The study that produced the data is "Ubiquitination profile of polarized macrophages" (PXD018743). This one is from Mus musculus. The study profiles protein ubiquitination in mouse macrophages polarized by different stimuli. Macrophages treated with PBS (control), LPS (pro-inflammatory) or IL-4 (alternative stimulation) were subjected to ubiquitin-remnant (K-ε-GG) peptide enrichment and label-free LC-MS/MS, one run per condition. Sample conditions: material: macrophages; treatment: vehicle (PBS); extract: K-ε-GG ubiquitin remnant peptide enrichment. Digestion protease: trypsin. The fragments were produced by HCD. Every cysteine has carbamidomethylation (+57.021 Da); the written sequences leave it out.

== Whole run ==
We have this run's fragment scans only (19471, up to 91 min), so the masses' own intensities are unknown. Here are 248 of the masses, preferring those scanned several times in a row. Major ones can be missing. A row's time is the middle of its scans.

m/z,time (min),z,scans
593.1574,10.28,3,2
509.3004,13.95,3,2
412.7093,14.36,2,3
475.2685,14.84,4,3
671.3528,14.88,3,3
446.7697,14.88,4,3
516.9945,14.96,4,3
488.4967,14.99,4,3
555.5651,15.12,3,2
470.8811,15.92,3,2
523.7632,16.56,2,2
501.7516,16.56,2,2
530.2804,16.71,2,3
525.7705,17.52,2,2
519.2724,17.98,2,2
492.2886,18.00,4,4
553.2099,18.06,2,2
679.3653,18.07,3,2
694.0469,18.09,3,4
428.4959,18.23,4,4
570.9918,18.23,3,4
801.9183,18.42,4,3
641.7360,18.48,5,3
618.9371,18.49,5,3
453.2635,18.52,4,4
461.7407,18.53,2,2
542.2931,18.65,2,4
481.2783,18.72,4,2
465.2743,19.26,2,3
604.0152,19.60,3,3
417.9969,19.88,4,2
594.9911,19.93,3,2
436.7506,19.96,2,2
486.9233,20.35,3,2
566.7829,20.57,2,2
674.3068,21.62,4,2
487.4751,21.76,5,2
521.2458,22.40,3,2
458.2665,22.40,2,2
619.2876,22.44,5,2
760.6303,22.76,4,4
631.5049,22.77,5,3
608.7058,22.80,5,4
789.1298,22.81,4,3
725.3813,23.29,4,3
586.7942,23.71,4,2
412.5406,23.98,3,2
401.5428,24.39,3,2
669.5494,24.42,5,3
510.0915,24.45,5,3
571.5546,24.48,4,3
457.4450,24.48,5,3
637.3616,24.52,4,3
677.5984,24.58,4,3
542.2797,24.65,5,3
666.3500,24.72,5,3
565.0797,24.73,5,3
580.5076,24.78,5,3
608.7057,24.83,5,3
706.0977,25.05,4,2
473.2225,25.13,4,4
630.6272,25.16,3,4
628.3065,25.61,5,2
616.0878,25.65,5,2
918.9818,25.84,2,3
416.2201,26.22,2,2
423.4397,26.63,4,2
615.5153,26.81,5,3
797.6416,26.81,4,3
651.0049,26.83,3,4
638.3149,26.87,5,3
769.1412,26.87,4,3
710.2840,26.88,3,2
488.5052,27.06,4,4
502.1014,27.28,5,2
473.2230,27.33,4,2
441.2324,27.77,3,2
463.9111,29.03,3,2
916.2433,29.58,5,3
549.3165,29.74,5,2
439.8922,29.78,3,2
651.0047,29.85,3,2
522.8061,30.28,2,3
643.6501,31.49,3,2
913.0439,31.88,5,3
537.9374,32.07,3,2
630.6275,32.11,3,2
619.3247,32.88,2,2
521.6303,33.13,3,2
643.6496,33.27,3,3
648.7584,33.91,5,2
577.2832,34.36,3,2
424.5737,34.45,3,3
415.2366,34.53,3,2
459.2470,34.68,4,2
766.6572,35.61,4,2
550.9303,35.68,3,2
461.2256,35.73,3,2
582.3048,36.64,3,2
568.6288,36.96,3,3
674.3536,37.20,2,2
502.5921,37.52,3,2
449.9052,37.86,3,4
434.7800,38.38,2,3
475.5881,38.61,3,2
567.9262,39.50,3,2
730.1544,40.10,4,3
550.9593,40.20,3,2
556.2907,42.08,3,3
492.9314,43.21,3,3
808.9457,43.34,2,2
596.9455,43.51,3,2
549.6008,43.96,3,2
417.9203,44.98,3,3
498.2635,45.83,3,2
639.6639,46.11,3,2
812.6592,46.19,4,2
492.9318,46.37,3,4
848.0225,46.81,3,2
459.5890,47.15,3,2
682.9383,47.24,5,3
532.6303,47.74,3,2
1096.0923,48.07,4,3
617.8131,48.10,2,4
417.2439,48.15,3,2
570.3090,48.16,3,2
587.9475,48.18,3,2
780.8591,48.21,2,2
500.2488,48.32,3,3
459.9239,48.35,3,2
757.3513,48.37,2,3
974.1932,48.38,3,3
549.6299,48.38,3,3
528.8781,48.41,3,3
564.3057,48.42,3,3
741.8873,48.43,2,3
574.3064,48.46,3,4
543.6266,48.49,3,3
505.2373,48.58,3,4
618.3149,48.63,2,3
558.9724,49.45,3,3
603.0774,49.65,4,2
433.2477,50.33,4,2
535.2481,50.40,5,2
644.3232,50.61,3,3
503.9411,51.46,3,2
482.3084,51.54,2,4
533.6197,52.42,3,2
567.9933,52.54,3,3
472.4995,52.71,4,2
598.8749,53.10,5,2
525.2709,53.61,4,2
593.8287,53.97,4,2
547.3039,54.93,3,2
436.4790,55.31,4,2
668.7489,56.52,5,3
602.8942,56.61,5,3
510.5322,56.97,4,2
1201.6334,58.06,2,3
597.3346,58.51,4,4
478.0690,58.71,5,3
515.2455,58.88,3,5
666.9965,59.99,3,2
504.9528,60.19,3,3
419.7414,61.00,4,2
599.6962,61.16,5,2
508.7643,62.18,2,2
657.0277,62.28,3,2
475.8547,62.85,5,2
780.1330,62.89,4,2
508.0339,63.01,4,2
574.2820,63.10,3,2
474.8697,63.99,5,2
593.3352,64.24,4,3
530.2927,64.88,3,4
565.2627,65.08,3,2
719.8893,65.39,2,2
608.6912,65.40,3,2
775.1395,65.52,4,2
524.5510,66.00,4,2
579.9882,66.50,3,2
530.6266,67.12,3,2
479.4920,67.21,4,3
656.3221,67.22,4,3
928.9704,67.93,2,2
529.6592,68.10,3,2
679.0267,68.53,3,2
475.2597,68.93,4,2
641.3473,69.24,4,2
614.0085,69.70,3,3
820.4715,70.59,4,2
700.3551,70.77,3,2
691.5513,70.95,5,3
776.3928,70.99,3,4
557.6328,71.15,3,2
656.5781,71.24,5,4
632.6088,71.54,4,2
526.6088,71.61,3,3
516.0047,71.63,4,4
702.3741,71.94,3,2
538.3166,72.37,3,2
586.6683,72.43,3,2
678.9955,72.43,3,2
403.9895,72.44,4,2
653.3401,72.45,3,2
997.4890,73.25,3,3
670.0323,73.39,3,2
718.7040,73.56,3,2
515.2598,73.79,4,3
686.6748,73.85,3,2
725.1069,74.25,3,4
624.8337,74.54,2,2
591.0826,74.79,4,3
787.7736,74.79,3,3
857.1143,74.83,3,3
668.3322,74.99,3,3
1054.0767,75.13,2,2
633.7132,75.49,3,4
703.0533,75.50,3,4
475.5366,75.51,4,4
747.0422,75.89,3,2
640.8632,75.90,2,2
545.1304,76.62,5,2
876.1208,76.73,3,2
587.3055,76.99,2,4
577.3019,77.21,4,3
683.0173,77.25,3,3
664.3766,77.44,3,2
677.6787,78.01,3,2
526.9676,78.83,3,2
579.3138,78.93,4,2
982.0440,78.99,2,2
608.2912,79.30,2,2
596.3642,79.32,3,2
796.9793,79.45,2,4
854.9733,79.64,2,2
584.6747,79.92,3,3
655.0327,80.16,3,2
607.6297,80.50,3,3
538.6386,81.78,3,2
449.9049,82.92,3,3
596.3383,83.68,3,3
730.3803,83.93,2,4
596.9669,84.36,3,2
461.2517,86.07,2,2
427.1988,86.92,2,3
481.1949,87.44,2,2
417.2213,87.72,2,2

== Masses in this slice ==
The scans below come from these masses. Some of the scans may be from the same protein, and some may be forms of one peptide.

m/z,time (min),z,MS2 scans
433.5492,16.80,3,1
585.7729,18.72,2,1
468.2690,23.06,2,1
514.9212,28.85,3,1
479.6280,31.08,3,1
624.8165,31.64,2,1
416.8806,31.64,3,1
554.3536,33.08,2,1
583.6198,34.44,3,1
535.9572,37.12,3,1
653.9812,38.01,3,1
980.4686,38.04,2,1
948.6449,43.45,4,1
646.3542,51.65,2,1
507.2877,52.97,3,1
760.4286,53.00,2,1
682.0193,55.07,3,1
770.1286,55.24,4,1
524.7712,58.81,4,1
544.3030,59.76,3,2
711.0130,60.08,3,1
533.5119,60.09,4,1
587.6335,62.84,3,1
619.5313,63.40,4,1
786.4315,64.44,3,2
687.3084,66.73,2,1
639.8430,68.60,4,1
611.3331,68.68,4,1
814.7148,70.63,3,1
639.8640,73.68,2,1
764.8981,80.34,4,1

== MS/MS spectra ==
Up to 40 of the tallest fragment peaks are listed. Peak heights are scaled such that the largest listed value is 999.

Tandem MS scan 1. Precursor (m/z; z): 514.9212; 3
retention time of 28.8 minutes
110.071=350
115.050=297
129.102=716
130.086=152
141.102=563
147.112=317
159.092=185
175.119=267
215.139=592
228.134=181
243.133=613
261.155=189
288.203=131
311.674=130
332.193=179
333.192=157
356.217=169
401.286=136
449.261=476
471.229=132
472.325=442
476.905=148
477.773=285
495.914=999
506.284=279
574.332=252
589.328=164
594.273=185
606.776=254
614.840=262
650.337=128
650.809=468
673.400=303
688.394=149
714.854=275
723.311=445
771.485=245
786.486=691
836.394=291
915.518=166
Peptide: K(+114.04)AQQHIETCWK
Probability: 0.99
Protein: Formin-binding protein 1 (Fnbp1, Q80TY0)
Annotation:
129.102,y1-H2O
650.809,y10++
723.311,y5
110.071,Imm-H
147.112,y1
836.394,y6
606.776,y9-NH3++
594.273,y4
159.092,Imm-W
333.192,y2
130.086,y1-NH3

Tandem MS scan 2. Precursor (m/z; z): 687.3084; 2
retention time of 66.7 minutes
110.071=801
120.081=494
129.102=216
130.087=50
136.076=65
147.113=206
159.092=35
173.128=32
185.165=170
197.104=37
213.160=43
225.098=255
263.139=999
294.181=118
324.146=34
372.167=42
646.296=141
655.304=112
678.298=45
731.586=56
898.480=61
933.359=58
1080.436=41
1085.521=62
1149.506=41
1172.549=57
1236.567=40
Peptide: HSFM(+15.99)WNNFFK
Probability: 0.98
Protein: Glucosamine-6-phosphate deaminase 1 (Gnpda1, O88958)
Annotation:
110.071,Imm-H
120.081,Imm-F
225.098,b2
129.102,y1-H2O
147.113,y1
294.181,y2
1085.521,y8-CH4SO
933.359,b7
1172.549,y9-CH4SO
130.087,y1-NH3
678.298,p-H2O++
372.167,b3
1080.436,b8
1149.506,y8
197.104,a2
159.092,Imm-W

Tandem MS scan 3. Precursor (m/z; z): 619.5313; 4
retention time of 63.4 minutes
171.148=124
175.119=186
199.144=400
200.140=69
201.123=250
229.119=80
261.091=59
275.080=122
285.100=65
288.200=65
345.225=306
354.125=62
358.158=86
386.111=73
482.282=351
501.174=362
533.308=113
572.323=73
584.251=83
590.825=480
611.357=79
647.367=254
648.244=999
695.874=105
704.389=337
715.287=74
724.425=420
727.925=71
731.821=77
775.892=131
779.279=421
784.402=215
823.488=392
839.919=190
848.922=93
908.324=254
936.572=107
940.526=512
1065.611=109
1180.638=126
Peptide: HM(+15.99)SEFMECNLDELVK(+114.04)HGLR
Probability: 0.90
Protein: Proteasome subunit alpha type-1 (Psma1, Q9R1P4)
Annotation:
648.244,b5
590.825,y9++
779.279,b6
724.425,y5
823.488,y6
501.174,b4
482.282,y4
704.389,y11++
345.225,y3
908.324,b7
647.367,y10++
201.123,internal-LD-CO
784.402,y12++
839.919,y13-H2O++
175.119,y1
775.892,y12-NH3++
1180.638,y9
275.080,internal-CN
533.308,y8++
1065.611,y8
936.572,y7
695.874,y11-NH3++
848.922,y13++
358.158,internal-LDE
229.119,internal-LD
715.287,b6-CH4SO
285.100,b2
288.200,y2
354.125,b3-H2O
261.091,internal-ME

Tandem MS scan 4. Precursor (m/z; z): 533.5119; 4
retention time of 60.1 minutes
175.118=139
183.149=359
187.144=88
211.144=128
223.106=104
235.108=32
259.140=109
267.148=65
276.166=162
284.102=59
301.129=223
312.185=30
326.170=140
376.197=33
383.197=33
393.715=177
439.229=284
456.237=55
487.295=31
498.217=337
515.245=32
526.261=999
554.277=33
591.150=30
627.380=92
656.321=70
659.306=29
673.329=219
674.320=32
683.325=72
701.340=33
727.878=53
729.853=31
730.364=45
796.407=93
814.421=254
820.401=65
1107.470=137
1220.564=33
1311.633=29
Peptide: YHGK(+114.04)TIPIDGDFFSYTR
Probability: 0.99
Protein: Aldehyde dehydrogenase, mitochondrial (Aldh2, P47738)
Annotation:
526.261,y4
183.149,internal-IP-CO
498.217,internal-PIDGD
439.229,y3
814.421,b6
301.129,b2
673.329,y5
276.166,y2
326.170,internal-PID
175.118,y1
1107.470,y9
211.144,internal-IP
259.140,y2-NH3
796.407,b6-H2O
683.325,b5-H2O
656.321,b11++
820.401,y6
456.237,b7++
701.340,b5
1220.564,y10
235.108,internal-FS
729.853,b12++
1311.633,b11
659.306,y11++

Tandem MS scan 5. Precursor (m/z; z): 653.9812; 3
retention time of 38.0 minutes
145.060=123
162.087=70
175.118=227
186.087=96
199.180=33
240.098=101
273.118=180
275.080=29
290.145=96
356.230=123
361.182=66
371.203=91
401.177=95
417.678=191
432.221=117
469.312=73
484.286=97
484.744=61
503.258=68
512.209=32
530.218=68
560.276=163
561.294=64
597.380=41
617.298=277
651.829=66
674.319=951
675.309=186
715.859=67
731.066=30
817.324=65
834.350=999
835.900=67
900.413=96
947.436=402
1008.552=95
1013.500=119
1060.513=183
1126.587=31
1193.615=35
Peptide: SGQQEGAK(+114.04)LLCGGGAAADR
Probability: 0.99
Protein: Aldehyde dehydrogenase, mitochondrial (Aldh2, P47738)
Annotation:
834.350,y9
674.319,y8
947.436,y10
617.298,y7
175.118,y1
417.678,y9++
1060.513,y11
273.118,b3
560.276,y6
145.060,b2
356.230,internal-K(+114.04)L
1013.500,b9
432.221,y4
484.286,internal-GAK(+114.04)L
290.145,y2
900.413,b8
186.087,internal-GQ
401.177,b4
371.203,internal-GAK(+114.04)
469.312,internal-K(+114.04)LL
503.258,y5
530.218,b5
715.859,y14++
835.900,b17++
361.182,y3
651.829,y12++
817.324,y9-NH3
512.209,b5-H2O
1126.587,b10
275.080,internal-CGG

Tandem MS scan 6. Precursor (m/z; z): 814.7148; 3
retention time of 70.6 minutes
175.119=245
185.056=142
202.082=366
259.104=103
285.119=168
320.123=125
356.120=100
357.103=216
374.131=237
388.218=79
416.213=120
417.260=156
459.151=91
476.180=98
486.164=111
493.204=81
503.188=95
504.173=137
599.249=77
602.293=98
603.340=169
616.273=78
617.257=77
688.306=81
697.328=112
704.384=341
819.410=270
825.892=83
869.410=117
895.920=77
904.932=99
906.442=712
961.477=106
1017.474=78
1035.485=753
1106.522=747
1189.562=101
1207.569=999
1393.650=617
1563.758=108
Peptide: SNGDFLASSGLWTAESDTWK(+114.04)R
Probability: 0.99
Protein: Protein EVI2A (Evi2a, P20934)
Annotation:
1207.569,y9
1035.485,y7
1106.522,y8
906.442,y6
1393.650,y10
202.082,b2
704.384,y4
819.410,y5
175.119,y1
374.131,b4
357.103,b4-NH3
603.340,y3
417.260,y2
185.056,b2-NH3
504.173,b5-NH3
320.123,internal-GDF
869.410,y14++
697.328,y10++
1563.758,y12
961.477,y16++
259.104,b3
1189.562,y9-H2O
356.120,b4-H2O
904.932,y15++
503.188,b5-H2O
825.892,y13++
1017.474,y7-H2O
616.273,b6-H2O
617.257,b6-NH3
895.920,y15-H2O++

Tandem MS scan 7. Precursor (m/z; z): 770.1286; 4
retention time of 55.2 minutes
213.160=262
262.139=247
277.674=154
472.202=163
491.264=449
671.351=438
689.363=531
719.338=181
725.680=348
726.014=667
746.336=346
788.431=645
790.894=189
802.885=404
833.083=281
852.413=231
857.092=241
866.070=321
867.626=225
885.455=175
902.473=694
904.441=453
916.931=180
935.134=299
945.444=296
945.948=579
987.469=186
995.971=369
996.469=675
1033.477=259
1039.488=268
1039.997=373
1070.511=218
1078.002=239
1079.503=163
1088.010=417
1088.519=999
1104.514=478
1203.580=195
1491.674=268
Peptide: K(+114.04)TFPTVNPSTGEVICQVAEGNKEDVDK as its M+1 isotope
Probability: 0.99
Protein: Aldehyde dehydrogenase, mitochondrial (Aldh2, P47738)
Annotation:
1088.519,y20++ isotope
902.473,b7
996.469,y18++ isotope
726.014,y20+++ isotope
788.431,b6
945.948,y17++ isotope
689.363,b5
1104.514,y10
904.441,y8
491.264,b3
671.351,b5-H2O
1088.010,y20++
802.885,y14++
1039.997,y19++ isotope
995.971,y18++
725.680,y20+++
746.336,y13++
945.444,y17++
1491.674,y13
1039.488,y19++
213.160,internal-VI
1033.477,y9
262.139,y2
852.413,y15++
1203.580,y11
987.469,y18-NH3++
916.931,y16++
885.455,b7-NH3
1079.503,y20-NH3++
472.202,internal-PSTGE

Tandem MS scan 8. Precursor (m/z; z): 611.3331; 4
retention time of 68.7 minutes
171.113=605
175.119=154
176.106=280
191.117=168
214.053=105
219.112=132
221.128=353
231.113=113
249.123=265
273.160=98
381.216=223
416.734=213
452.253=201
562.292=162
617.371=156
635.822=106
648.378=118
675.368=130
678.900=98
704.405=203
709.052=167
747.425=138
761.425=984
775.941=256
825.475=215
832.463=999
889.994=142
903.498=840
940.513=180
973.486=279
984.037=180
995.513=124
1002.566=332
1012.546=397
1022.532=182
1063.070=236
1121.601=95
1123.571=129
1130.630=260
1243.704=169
Peptide: VAFTGSTEVGHLIQVAAGSSNLKR
Probability: 0.99
Protein: Aldehyde dehydrogenase, mitochondrial (Aldh2, P47738)
Annotation:
832.463,y8
761.425,y7
903.498,y9
171.113,b2
1012.546,y20++
221.128,internal-FT-CO
1002.566,y10
249.123,internal-FT
1130.630,y11
775.941,y15++
1063.070,y21++
381.216,y7++
825.475,y16++
416.734,y8++
704.405,y6
452.253,y9++
984.037,y19++
940.513,y18++
1243.704,y12
191.117,internal-AF-CO
709.052,y21+++
617.371,y5
175.119,y1
889.994,y17++
747.425,y14++
219.112,internal-AF
675.368,y20+++
231.113,internal-FT-H2O
678.900,y13++

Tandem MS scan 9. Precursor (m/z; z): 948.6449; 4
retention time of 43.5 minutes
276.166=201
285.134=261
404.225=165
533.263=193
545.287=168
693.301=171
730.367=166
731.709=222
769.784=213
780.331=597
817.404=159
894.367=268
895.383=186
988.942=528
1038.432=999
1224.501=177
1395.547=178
Peptide: HFFLNASK(+114.04)TNDEQAEEMQCNGGEGSNSCEQTR as its M+2 isotope
Probability: 0.80
Competing matches: something unlisted, probability 0.20
Protein: Sp140 nuclear body protein (Sp140, Q6NSQ5), if the peptide is right
Annotation:
1038.432,y9
780.331,y6
894.367,y7
285.134,b2
769.784,y14-NH3++
276.166,y2
533.263,y4
1395.547,y13
1224.501,y11
693.301,y5
545.287,b4
730.367,b6
404.225,y3
817.404,b7

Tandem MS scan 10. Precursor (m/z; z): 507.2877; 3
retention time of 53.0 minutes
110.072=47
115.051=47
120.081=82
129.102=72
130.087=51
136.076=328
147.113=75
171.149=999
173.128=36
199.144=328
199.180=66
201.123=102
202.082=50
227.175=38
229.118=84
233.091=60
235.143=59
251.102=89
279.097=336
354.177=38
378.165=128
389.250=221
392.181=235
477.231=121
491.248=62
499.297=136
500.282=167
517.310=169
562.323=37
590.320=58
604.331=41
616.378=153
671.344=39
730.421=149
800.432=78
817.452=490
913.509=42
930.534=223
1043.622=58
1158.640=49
Peptide: VVYDILSNVQK(+114.04)K
Probability: 0.99
Protein: Sp140 nuclear body protein (Sp140, Q6NSQ5)
Annotation:
171.149,a2
817.452,y6
279.097,internal-YD
199.144,b2
136.076,Imm-Y
392.181,internal-YDI
930.534,y7
389.250,y2
517.310,y3
500.282,y3-NH3
616.378,y4
730.421,y5
499.297,y3-H2O
378.165,internal-VYD
477.231,b4
201.123,internal-LS
251.102,internal-YD-CO
229.118,internal-DI
800.432,y6-NH3
147.113,y1
129.102,y1-H2O
199.180,internal-IL-CO
491.248,internal-VYDI
1043.622,y8
590.320,b5
130.087,y1-NH3
202.082,internal-SN
1158.640,y9
913.509,y7-NH3
227.175,internal-IL
562.323,a5
173.128,internal-LS-CO

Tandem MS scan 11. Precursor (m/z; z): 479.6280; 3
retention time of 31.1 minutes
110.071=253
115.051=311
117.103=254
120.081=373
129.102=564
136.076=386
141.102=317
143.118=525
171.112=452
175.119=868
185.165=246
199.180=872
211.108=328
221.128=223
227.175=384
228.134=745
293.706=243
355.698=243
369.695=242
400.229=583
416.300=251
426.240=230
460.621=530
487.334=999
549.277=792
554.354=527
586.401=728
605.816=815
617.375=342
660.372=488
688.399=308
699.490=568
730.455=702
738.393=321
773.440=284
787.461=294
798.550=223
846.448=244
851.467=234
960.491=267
Peptide: SK(+114.04)THAVLVALKR
Probability: 0.99
Protein: Proteasome subunit alpha type-1 (Psma1, Q9R1P4)
Annotation:
487.334,y4
175.119,y1
586.401,y5
699.490,y6
554.354,y10++
738.393,b6
110.071,Imm-H
416.300,y3
293.706,y5++
369.695,b6++
851.467,b7
426.240,b7++
798.550,y7

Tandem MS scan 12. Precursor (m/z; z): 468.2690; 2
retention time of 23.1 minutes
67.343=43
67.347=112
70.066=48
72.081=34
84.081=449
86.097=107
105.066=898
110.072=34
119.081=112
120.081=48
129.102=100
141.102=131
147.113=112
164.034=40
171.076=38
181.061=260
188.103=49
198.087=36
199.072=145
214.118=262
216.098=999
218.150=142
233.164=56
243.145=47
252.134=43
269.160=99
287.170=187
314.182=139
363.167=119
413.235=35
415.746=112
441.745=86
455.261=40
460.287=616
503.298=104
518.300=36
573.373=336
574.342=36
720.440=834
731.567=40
Peptide: M(+15.99)KSLK(+114.04)AK
Probability: 0.30
Competing matches: something unlisted, probability 0.70
Protein: Ankycorbin (Rai14, Q9EP71), if the peptide is right
Annotation:
460.287,y3
84.081,Imm-K-NH3
573.373,y4
218.150,y2
363.167,b3
147.113,y1
86.097,Imm-L/I
129.102,y1-H2O

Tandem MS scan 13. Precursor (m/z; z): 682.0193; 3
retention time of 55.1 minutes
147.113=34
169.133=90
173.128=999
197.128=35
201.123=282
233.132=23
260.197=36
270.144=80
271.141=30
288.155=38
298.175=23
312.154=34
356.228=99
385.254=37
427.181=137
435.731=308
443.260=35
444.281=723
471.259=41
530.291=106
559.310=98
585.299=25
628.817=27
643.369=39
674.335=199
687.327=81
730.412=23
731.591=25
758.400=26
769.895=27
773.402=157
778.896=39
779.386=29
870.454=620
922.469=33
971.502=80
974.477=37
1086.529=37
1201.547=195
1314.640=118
Peptide: SLSSLK(+114.04)IDDTPVDDPSLK
Probability: 0.99
Protein: F-box/LRR-repeat protein 3 (Fbxl3, Q8C4V4)
Annotation:
173.128,a2
444.281,y4
870.454,y8
435.731,y8++
201.123,b2
674.335,y6
1201.547,y11
773.402,y7
427.181,internal-PVDD
1314.640,y12
530.291,internal-SSLK(+114.04)
356.228,internal-LK(+114.04)
559.310,y5
169.133,internal-PV-CO
971.502,y9
270.144,b3-H2O
471.259,internal-K(+114.04)ID
778.896,y13++
288.155,b3
1086.529,y10
260.197,y2
443.260,internal-SLK(+114.04)
197.128,internal-PV
147.113,y1
312.154,internal-PVD
922.469,y16++
730.412,b6
298.175,internal-TPV

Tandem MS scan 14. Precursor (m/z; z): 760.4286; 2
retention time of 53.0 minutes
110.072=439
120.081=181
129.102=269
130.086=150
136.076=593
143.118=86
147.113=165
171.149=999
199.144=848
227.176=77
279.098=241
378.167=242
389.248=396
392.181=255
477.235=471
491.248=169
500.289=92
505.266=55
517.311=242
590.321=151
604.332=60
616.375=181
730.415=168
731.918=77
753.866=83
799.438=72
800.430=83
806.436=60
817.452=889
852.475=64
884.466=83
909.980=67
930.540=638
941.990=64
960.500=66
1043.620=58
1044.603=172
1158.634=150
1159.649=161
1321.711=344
The same neutral mass as scan 10, at another charge and at about the same time. Shared peaks include scan 10's y2, y3, y4, y5, y6, y7, y8 and y9.
Peptide: VVYDILSNVQK(+114.04)K
Probability: 0.99
Protein: Sp140 nuclear body protein (Sp140, Q6NSQ5)
Annotation:
171.149,a2
817.452,y6
199.144,b2
930.540,y7
136.076,Imm-Y
477.235,b4
389.248,y2
1321.711,y10
129.102,y1-H2O
392.181,internal-YDI
378.167,internal-VYD
517.311,y3
279.098,internal-YD
616.375,y4
491.248,internal-VYDI
730.415,y5
147.113,y1
590.321,b5
130.086,y1-NH3
1158.634,y9
500.289,y3-NH3
800.430,y6-NH3
227.176,internal-IL
799.438,y6-H2O
1043.620,y8
505.266,internal-YDIL

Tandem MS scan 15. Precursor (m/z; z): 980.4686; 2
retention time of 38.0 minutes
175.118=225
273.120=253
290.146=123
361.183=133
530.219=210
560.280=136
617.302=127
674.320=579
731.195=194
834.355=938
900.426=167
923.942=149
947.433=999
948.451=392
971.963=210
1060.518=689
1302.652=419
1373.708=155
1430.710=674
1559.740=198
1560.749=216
Same neutral mass as scan 5, at another charge and at about the same time. Shared peaks include scan 5's y2, y3, y6, y7, y8, y9, y10 and y11.
Peptide: SGQQEGAK(+114.04)LLCGGGAAADR
Probability: 0.99
Protein: Aldehyde dehydrogenase, mitochondrial (Aldh2, P47738)
Annotation:
947.433,y10
834.355,y9
1060.518,y11
1430.710,y14
674.320,y8
1302.652,y12
273.120,b3
175.118,y1
1560.749,y15 isotope
530.219,b5
971.963,p-NH3++
1559.740,y15
900.426,b8
1373.708,y13
560.280,y6
361.183,y3
617.302,y7
290.146,y2

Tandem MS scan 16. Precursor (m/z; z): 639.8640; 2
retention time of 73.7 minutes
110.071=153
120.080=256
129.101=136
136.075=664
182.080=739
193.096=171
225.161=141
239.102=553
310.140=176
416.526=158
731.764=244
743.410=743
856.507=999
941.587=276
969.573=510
Peptide: RPYGVGLLIAGY
Probability: 0.90
Protein: Proteasome subunit alpha type-1 (Psma1, Q9R1P4)
Annotation:
856.507,b8
743.410,b7
182.080,y1
136.075,Imm-Y
239.102,y2
969.573,b9
941.587,a9
310.140,y3

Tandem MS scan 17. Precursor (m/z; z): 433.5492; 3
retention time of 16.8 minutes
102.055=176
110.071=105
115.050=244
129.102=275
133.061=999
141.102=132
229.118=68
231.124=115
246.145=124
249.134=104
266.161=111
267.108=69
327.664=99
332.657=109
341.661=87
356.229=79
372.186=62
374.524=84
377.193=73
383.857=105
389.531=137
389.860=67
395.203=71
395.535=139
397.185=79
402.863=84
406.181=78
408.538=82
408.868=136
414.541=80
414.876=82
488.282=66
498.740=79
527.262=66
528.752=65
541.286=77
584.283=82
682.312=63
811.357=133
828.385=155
Peptide: KHEEGTEK(+114.04)LN
Probability: 0.99
Protein: Protein EVI2A (Evi2a, P20934)
Annotation:
133.061,y1
115.050,y1-H2O
102.055,Imm-E
811.357,b7
246.145,y2
266.161,b2
332.657,b6-H2O++
110.071,Imm-H
249.134,b2-NH3
341.661,b6++
356.229,internal-K(+114.04)L
406.181,b7++
377.193,b3-H2O
395.203,b3
267.108,internal-HE
229.118,y2-NH3
488.282,y3
682.312,b6
372.186,internal-EK(+114.04)

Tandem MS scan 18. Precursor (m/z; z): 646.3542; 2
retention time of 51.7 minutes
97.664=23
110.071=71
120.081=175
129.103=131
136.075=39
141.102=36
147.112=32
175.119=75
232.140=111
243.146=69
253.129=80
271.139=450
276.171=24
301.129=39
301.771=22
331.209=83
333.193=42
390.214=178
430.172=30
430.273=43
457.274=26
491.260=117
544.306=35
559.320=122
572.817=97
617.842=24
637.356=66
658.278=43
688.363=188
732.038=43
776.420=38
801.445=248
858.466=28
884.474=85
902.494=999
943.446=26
Peptide: FK(+114.04)TIEEVVGR
Probability: 0.99
Protein: Aldehyde dehydrogenase, mitochondrial (Aldh2, P47738)
Annotation:
902.494,y8
801.445,y7
688.363,y6
390.214,b2
120.081,Imm-F
559.320,y5
491.260,b3
232.140,y2
572.817,y9++
331.209,y3
175.119,y1
430.273,y4
457.274,internal-K(+114.04)TI

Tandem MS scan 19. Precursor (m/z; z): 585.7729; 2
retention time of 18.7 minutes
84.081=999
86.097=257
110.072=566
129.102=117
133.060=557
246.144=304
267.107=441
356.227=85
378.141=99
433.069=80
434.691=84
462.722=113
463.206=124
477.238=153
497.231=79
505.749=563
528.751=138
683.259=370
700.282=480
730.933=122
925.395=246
Compared with scan 17, this peptide measures about 128.09 Da lighter. Recurring here: that scan's y1 and y2. Shifted by that mass: scan 17's b3 to 267.107 (b2 here), b7 to 683.259 (b6 here).
Peptide: HEEGTEK(+114.04)LN
Probability: 0.99
Protein: Protein EVI2A (Evi2a, P20934)
Annotation:
110.072,Imm-H
133.060,y1
267.107,b2
683.259,b6
246.144,y2
86.097,Imm-L/I
925.395,b7
463.206,b7++
378.141,b3-H2O
356.227,internal-K(+114.04)L

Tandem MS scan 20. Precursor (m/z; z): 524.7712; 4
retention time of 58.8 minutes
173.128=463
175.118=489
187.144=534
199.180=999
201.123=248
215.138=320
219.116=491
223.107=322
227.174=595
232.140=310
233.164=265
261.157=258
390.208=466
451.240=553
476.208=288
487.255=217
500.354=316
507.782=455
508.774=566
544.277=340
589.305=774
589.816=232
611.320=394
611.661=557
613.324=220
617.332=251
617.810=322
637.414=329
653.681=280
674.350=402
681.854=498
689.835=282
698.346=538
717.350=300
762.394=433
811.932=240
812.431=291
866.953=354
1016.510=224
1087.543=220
Peptide: YSLEQIHWEVSK(+114.04)HLGR
Probability: 0.90
Protein: F-box/LRR-repeat protein 3 (Fbxl3, Q8C4V4)
Annotation:
681.854,y10++
175.118,y1
866.953,y13++
223.107,a2
232.140,y2
717.350,b6-NH3
613.324,y9++

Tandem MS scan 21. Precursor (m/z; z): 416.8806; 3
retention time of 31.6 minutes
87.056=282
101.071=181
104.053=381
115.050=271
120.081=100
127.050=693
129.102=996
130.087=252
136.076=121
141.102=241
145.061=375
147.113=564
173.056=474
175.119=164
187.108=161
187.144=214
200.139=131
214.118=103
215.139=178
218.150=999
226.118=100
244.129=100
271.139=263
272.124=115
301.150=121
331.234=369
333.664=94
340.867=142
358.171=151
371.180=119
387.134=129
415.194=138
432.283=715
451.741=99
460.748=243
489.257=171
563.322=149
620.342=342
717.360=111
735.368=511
Peptide: GDVK(+114.04)DGMTIAK
Probability: 0.99
Protein: Aldehyde dehydrogenase, mitochondrial (Aldh2, P47738)
Annotation:
218.150,y2
129.102,y1-H2O
432.283,y4
147.113,y1
735.368,y7
173.056,b2
104.053,Imm-M
145.061,a2
331.234,y3
620.342,y6
130.087,y1-NH3
187.144,internal-TI-CO
215.139,internal-TI
489.257,y8++
358.171,internal-K(+114.04)D
563.322,y5
415.194,internal-K(+114.04)DG
200.139,y2-H2O
272.124,b3
717.360,y7-H2O
244.129,a3

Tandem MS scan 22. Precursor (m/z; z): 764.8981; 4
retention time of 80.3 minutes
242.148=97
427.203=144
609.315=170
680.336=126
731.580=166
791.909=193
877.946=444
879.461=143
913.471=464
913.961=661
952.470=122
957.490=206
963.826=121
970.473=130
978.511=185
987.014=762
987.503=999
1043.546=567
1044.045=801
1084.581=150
Peptide: unassigned

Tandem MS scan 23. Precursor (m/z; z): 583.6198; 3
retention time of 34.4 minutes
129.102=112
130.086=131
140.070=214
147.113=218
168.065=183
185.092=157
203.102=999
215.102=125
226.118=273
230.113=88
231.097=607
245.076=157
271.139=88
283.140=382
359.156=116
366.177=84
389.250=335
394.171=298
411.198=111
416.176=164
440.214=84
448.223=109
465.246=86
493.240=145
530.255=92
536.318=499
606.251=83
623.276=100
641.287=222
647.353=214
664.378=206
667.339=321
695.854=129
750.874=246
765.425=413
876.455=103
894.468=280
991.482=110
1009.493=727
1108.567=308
Peptide: TEQGPQVDETQFK(+114.04)K
Probability: 0.99
Protein: Aldehyde dehydrogenase, mitochondrial (Aldh2, P47738)
Annotation:
203.102,a2
1009.493,y7
231.097,b2
536.318,y3
765.425,y5
283.140,internal-QGP
389.250,y2
667.339,y10++
1108.567,y8
894.468,y6
226.118,internal-PQ
750.874,y12-H2O++
641.287,b6
147.113,y1
647.353,y4-NH3
664.378,y4
416.176,b4
245.076,internal-DE
130.086,y1-NH3
695.854,y11++
215.102,internal-VD
359.156,b3
129.102,y1-H2O
411.198,internal-QGPQ
991.482,y7-H2O
876.455,y6-H2O
623.276,b6-H2O
230.113,internal-TQ
440.214,internal-PQVD

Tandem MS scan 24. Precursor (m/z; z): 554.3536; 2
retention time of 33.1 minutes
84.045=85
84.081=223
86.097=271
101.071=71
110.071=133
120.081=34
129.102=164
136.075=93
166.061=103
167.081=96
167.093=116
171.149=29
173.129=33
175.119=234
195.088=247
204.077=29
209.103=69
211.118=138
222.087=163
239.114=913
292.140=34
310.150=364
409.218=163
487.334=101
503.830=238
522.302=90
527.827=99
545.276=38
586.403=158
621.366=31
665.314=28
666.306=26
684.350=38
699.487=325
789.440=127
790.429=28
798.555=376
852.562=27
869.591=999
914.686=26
Against scan 11, the neutral mass is about 329.17 Da lighter. Shared peaks include scan 11's y1, y4, y5, y6 and y7. Shifted by that mass: scan 11's b6 to 409.218 (b4 here), b7 to 522.302 (b5 here).
Peptide: THAVLVALKR
Probability: 0.99
Protein: Proteasome subunit alpha type-1 (Psma1, Q9R1P4)
Annotation:
869.591,y8
239.114,b2
798.555,y7
310.150,b3
699.487,y6
86.097,Imm-L/I
503.830,y9++
175.119,y1
84.081,Imm-K-NH3
409.218,b4
586.403,y5
211.118,a2
110.071,Imm-H
487.334,y4
522.302,b5
209.103,internal-HA
292.140,b3-H2O
621.366,b6
852.562,y8-NH3

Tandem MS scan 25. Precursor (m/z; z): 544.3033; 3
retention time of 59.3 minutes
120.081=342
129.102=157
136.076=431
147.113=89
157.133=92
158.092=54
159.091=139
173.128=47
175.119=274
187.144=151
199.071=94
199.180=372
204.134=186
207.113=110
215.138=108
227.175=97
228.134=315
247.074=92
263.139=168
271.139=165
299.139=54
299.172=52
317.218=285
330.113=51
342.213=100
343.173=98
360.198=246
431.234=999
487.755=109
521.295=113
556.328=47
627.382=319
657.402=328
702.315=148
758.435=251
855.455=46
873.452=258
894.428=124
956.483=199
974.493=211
Peptide: VK(+114.04)TLAMDTILANAR
Probability: 0.99
Protein: Glucosamine-6-phosphate deaminase 1 (Gnpda1, O88958)
Annotation:
431.234,y4
199.180,internal-IL-CO
657.402,y6
627.382,b5
175.119,y1
873.452,b7
758.435,b6
360.198,y3
974.493,b8
956.483,b8-H2O
187.144,internal-TL-CO
487.755,b8++
215.138,internal-TL
342.213,b2
343.173,y3-NH3
227.175,internal-IL
247.074,internal-MD
158.092,y1-NH3
299.172,internal-LAN

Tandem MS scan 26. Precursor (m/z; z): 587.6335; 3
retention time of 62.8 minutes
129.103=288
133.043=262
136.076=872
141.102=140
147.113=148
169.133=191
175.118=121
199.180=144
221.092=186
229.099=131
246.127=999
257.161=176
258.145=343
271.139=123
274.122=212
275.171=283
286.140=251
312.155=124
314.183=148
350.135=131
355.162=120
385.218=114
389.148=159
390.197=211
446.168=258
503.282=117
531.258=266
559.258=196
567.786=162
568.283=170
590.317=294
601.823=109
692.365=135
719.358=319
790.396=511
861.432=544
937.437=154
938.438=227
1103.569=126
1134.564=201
Peptide: CLDGIVK(+114.04)AAESIDQK
Probability: 0.99
Protein: Formin-binding protein 1 (Fnbp1, Q80TY0)
Annotation:
246.127,a2
861.432,y8
790.396,y7
258.145,y2-NH3
719.358,y6
590.317,y5
129.103,y1-H2O
275.171,y2
531.258,a5
133.043,a1
446.168,b4
286.140,internal-LDG
274.122,b2
390.197,y3
559.258,b5
257.161,y2-H2O
389.148,b3
314.183,internal-K(+114.04)A
147.113,y1
1103.569,y9
503.282,y4
385.218,internal-K(+114.04)AA
601.823,y10++

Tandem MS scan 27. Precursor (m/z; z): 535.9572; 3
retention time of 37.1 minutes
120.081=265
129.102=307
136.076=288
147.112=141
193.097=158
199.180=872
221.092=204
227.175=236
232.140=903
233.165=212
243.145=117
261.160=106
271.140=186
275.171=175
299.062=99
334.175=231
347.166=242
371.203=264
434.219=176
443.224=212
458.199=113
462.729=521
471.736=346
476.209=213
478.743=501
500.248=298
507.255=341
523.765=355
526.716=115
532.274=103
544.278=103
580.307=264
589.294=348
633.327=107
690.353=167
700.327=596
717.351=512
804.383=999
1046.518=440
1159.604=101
Peptide: ILGYIK(+114.04)SGQQEGAK
Probability: 0.98
Protein: Aldehyde dehydrogenase, mitochondrial (Aldh2, P47738)
Annotation:
804.383,y8
199.180,a2
700.327,y7-NH3
717.351,y7
1046.518,y9
523.765,y9++
129.102,y1-H2O
136.076,Imm-Y
580.307,y10++
227.175,b2
334.175,internal-LGY
221.092,internal-GY
275.171,y3
690.353,y12++
193.097,internal-GY-CO
147.112,y1
532.274,y5
1159.604,y10

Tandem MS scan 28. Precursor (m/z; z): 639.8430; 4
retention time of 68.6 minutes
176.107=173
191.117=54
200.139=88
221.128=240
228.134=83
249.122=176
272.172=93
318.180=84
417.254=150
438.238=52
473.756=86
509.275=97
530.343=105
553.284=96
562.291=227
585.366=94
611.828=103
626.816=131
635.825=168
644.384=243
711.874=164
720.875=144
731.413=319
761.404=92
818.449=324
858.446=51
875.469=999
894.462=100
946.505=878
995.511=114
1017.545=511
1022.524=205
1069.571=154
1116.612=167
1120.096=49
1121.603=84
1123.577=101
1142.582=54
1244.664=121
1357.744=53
Relative to scan 8, this peptide measures about 114.04 Da heavier. Moved by the same mass, divided by the ion's charge: that scan's y5 to 731.413, y6 to 818.449, y7 to 875.469, y7++ to 438.238, y8 to 946.505.
Peptide: VAFTGSTEVGHLIQVAAGSSNLK(+114.04)R
Probability: 0.99
Protein: Aldehyde dehydrogenase, mitochondrial (Aldh2, P47738)
Annotation:
875.469,y7
946.505,y8
1017.545,y9
818.449,y6
731.413,y5
644.384,y4
221.128,internal-FT-CO
249.122,internal-FT
1116.612,y10
711.874,b14-H2O++
1069.571,y20++
417.254,y2
720.875,b14++
1244.664,y11
530.343,y3
509.275,y9++
761.404,b15-H2O++
200.139,internal-QV-CO
473.756,y8++
318.180,b3
228.134,internal-QV
1357.744,y12
438.238,y7++
858.446,y7-NH3
1120.096,y21++

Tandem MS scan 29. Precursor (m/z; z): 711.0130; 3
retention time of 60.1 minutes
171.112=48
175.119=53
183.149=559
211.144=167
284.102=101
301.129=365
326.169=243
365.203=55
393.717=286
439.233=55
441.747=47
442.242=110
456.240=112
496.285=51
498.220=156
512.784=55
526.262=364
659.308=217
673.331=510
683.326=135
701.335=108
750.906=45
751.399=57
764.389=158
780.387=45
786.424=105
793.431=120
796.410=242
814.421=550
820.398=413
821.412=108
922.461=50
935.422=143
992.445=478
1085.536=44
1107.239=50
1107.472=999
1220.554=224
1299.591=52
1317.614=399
Same neutral mass as scan 4, in a different charge state and at about the same time. The peaks in common include that scan's y1, y3, y4, y5, y6, y9, y10 and y11++.
Peptide: YHGK(+114.04)TIPIDGDFFSYTR
Probability: 0.99
Protein: Aldehyde dehydrogenase, mitochondrial (Aldh2, P47738)
Annotation:
1107.472,y9
183.149,internal-IP-CO
814.421,b6
673.331,y5
992.445,y8
820.398,y6
1317.614,y11
301.129,b2
526.262,y4
326.169,internal-PID
796.410,b6-H2O
1220.554,y10
659.308,y11++
211.144,internal-IP
498.220,internal-PIDGD
935.422,y7
683.326,b5-H2O
456.240,b7++
701.335,b5
786.424,a6
439.233,y3
512.784,b8++
175.119,y1
1299.591,y11-H2O

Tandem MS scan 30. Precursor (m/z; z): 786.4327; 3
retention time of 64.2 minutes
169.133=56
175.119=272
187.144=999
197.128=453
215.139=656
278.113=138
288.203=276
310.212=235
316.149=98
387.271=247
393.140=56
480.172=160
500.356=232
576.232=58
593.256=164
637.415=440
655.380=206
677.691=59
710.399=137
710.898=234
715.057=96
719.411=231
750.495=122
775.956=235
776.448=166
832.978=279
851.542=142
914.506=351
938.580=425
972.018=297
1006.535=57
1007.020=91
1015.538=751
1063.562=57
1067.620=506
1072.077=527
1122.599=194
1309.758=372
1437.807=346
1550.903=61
Peptide: LTLGPSHDVQCLLRAASLHLR
Probability: 0.40
Competing matches: LTGLPSHDVQCLLRAASLHLR, probability 0.35; something unlisted, probability 0.25
Annotation (best match):
187.144,a2
1015.538,y18++
215.139,b2
1072.077,y19++
197.128,b2-H2O
1309.758,y11
1437.807,y12
288.203,y2
175.119,y1
310.212,b3-H2O
710.898,y12-NH3++
719.411,y12++
655.380,y11++
1122.599,y20++
710.399,y12-H2O++
715.057,y19+++
1007.020,y18-NH3++
1063.562,y19-NH3++
1006.535,y18-H2O++

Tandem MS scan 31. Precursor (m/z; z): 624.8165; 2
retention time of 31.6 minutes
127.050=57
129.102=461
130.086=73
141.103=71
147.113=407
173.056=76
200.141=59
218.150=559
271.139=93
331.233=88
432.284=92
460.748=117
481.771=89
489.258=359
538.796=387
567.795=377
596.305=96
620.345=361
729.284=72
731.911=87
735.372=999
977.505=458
The same neutral mass as scan 21, at another charge and at about the same time. Recurring here: that scan's b2, y1, y2, y3, y4, y6, y7 and y8++.
Peptide: GDVK(+114.04)DGMTIAK
Probability: 0.99
Protein: Aldehyde dehydrogenase, mitochondrial (Aldh2, P47738)
Annotation:
735.372,y7
218.150,y2
129.102,y1-H2O
977.505,y8
147.113,y1
538.796,y9++
620.345,y6
489.258,y8++
596.305,y10++
432.284,y4
331.233,y3
173.056,b2
130.086,y1-NH3
200.141,y2-H2O

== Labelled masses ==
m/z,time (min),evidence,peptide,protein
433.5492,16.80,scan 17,KHEEGTEK(+114.04)LN,Evi2a
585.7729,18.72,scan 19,HEEGTEK(+114.04)LN,Evi2a
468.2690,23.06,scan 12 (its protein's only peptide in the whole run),M(+15.99)KSLK(+114.04)AK (only a guess),"Rai14, if the peptide is right (rests on one peptide)"
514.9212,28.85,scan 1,K(+114.04)AQQHIETCWK,Fnbp1
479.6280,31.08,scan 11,SK(+114.04)THAVLVALKR,Psma1
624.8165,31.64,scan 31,GDVK(+114.04)DGMTIAK,Aldh2
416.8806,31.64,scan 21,GDVK(+114.04)DGMTIAK,Aldh2
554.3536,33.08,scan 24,THAVLVALKR,Psma1
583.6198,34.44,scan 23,TEQGPQVDETQFK(+114.04)K,Aldh2
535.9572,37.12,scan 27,ILGYIK(+114.04)SGQQEGAK,Aldh2
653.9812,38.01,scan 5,SGQQEGAK(+114.04)LLCGGGAAADR,Aldh2
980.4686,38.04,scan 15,SGQQEGAK(+114.04)LLCGGGAAADR,Aldh2
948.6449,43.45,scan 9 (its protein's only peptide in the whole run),HFFLNASK(+114.04)TNDEQAEEMQCNGGEGSNSCEQTR as its M+2 isotope (uncertain),"Sp140, if the peptide is right (rests on one peptide)"
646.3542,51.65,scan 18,FK(+114.04)TIEEVVGR,Aldh2
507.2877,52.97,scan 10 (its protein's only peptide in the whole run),VVYDILSNVQK(+114.04)K,Sp140 (rests on one peptide)
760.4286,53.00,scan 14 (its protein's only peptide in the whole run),VVYDILSNVQK(+114.04)K,Sp140 (rests on one peptide)
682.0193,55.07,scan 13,SLSSLK(+114.04)IDDTPVDDPSLK,Fbxl3
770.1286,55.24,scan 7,K(+114.04)TFPTVNPSTGEVICQVAEGNKEDVDK as its M+1 isotope,Aldh2
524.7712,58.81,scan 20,YSLEQIHWEVSK(+114.04)HLGR,Fbxl3
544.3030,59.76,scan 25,VK(+114.04)TLAMDTILANAR,Gnpda1
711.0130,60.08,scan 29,YHGK(+114.04)TIPIDGDFFSYTR,Aldh2
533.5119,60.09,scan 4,YHGK(+114.04)TIPIDGDFFSYTR,Aldh2
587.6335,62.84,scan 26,CLDGIVK(+114.04)AAESIDQK,Fnbp1
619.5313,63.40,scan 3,HM(+15.99)SEFMECNLDELVK(+114.04)HGLR,Psma1
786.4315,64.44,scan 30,LTLGPSHDVQCLLRAASLHLR (only a guess),-
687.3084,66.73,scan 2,HSFM(+15.99)WNNFFK,Gnpda1
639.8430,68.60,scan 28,VAFTGSTEVGHLIQVAAGSSNLK(+114.04)R,Aldh2
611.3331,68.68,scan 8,VAFTGSTEVGHLIQVAAGSSNLKR,Aldh2
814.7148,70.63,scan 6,SNGDFLASSGLWTAESDTWK(+114.04)R,Evi2a
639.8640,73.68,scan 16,RPYGVGLLIAGY,Psma1
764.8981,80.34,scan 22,not assigned,-

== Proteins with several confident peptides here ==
- Scans 1 and 26: 2 peptides of Formin-binding protein 1 (Fnbp1, Q80TY0). These scans cover residues 122-132 and 248-262 of its 616 residues.
- Scans 2 and 25: 2 peptides of Glucosamine-6-phosphate deaminase 1 (Gnpda1, O88958). These scans cover residues 86-95 and 159-172 of its 289 residues.
- Scans 3, 11, 16 and 24: 4 peptides of Proteasome subunit alpha type-1 (Psma1, Q9R1P4). These scans cover residues 40-51, 126-137 and 175-193 of its 263 residues.
- Scans 4, 5, 7, 8, 15, 18, 21, 23, 27, 28, 29 and 31: 8 peptides of Aldehyde dehydrogenase, mitochondrial (Aldh2, P47738). These scans cover residues 54-80, 158-174, 260-283, 358-396, 406-416 and 429-438 of its 519 residues.
- Scans 6, 17 and 19: 3 peptides of Protein EVI2A (Evi2a, P20934). These scans cover residues 170-190 and 214-223 of its 223 residues.
- Scans 13 and 20: 2 peptides of F-box/LRR-repeat protein 3 (Fbxl3, Q8C4V4). These scans cover residues 173-190 and 403-418 of its 428 residues.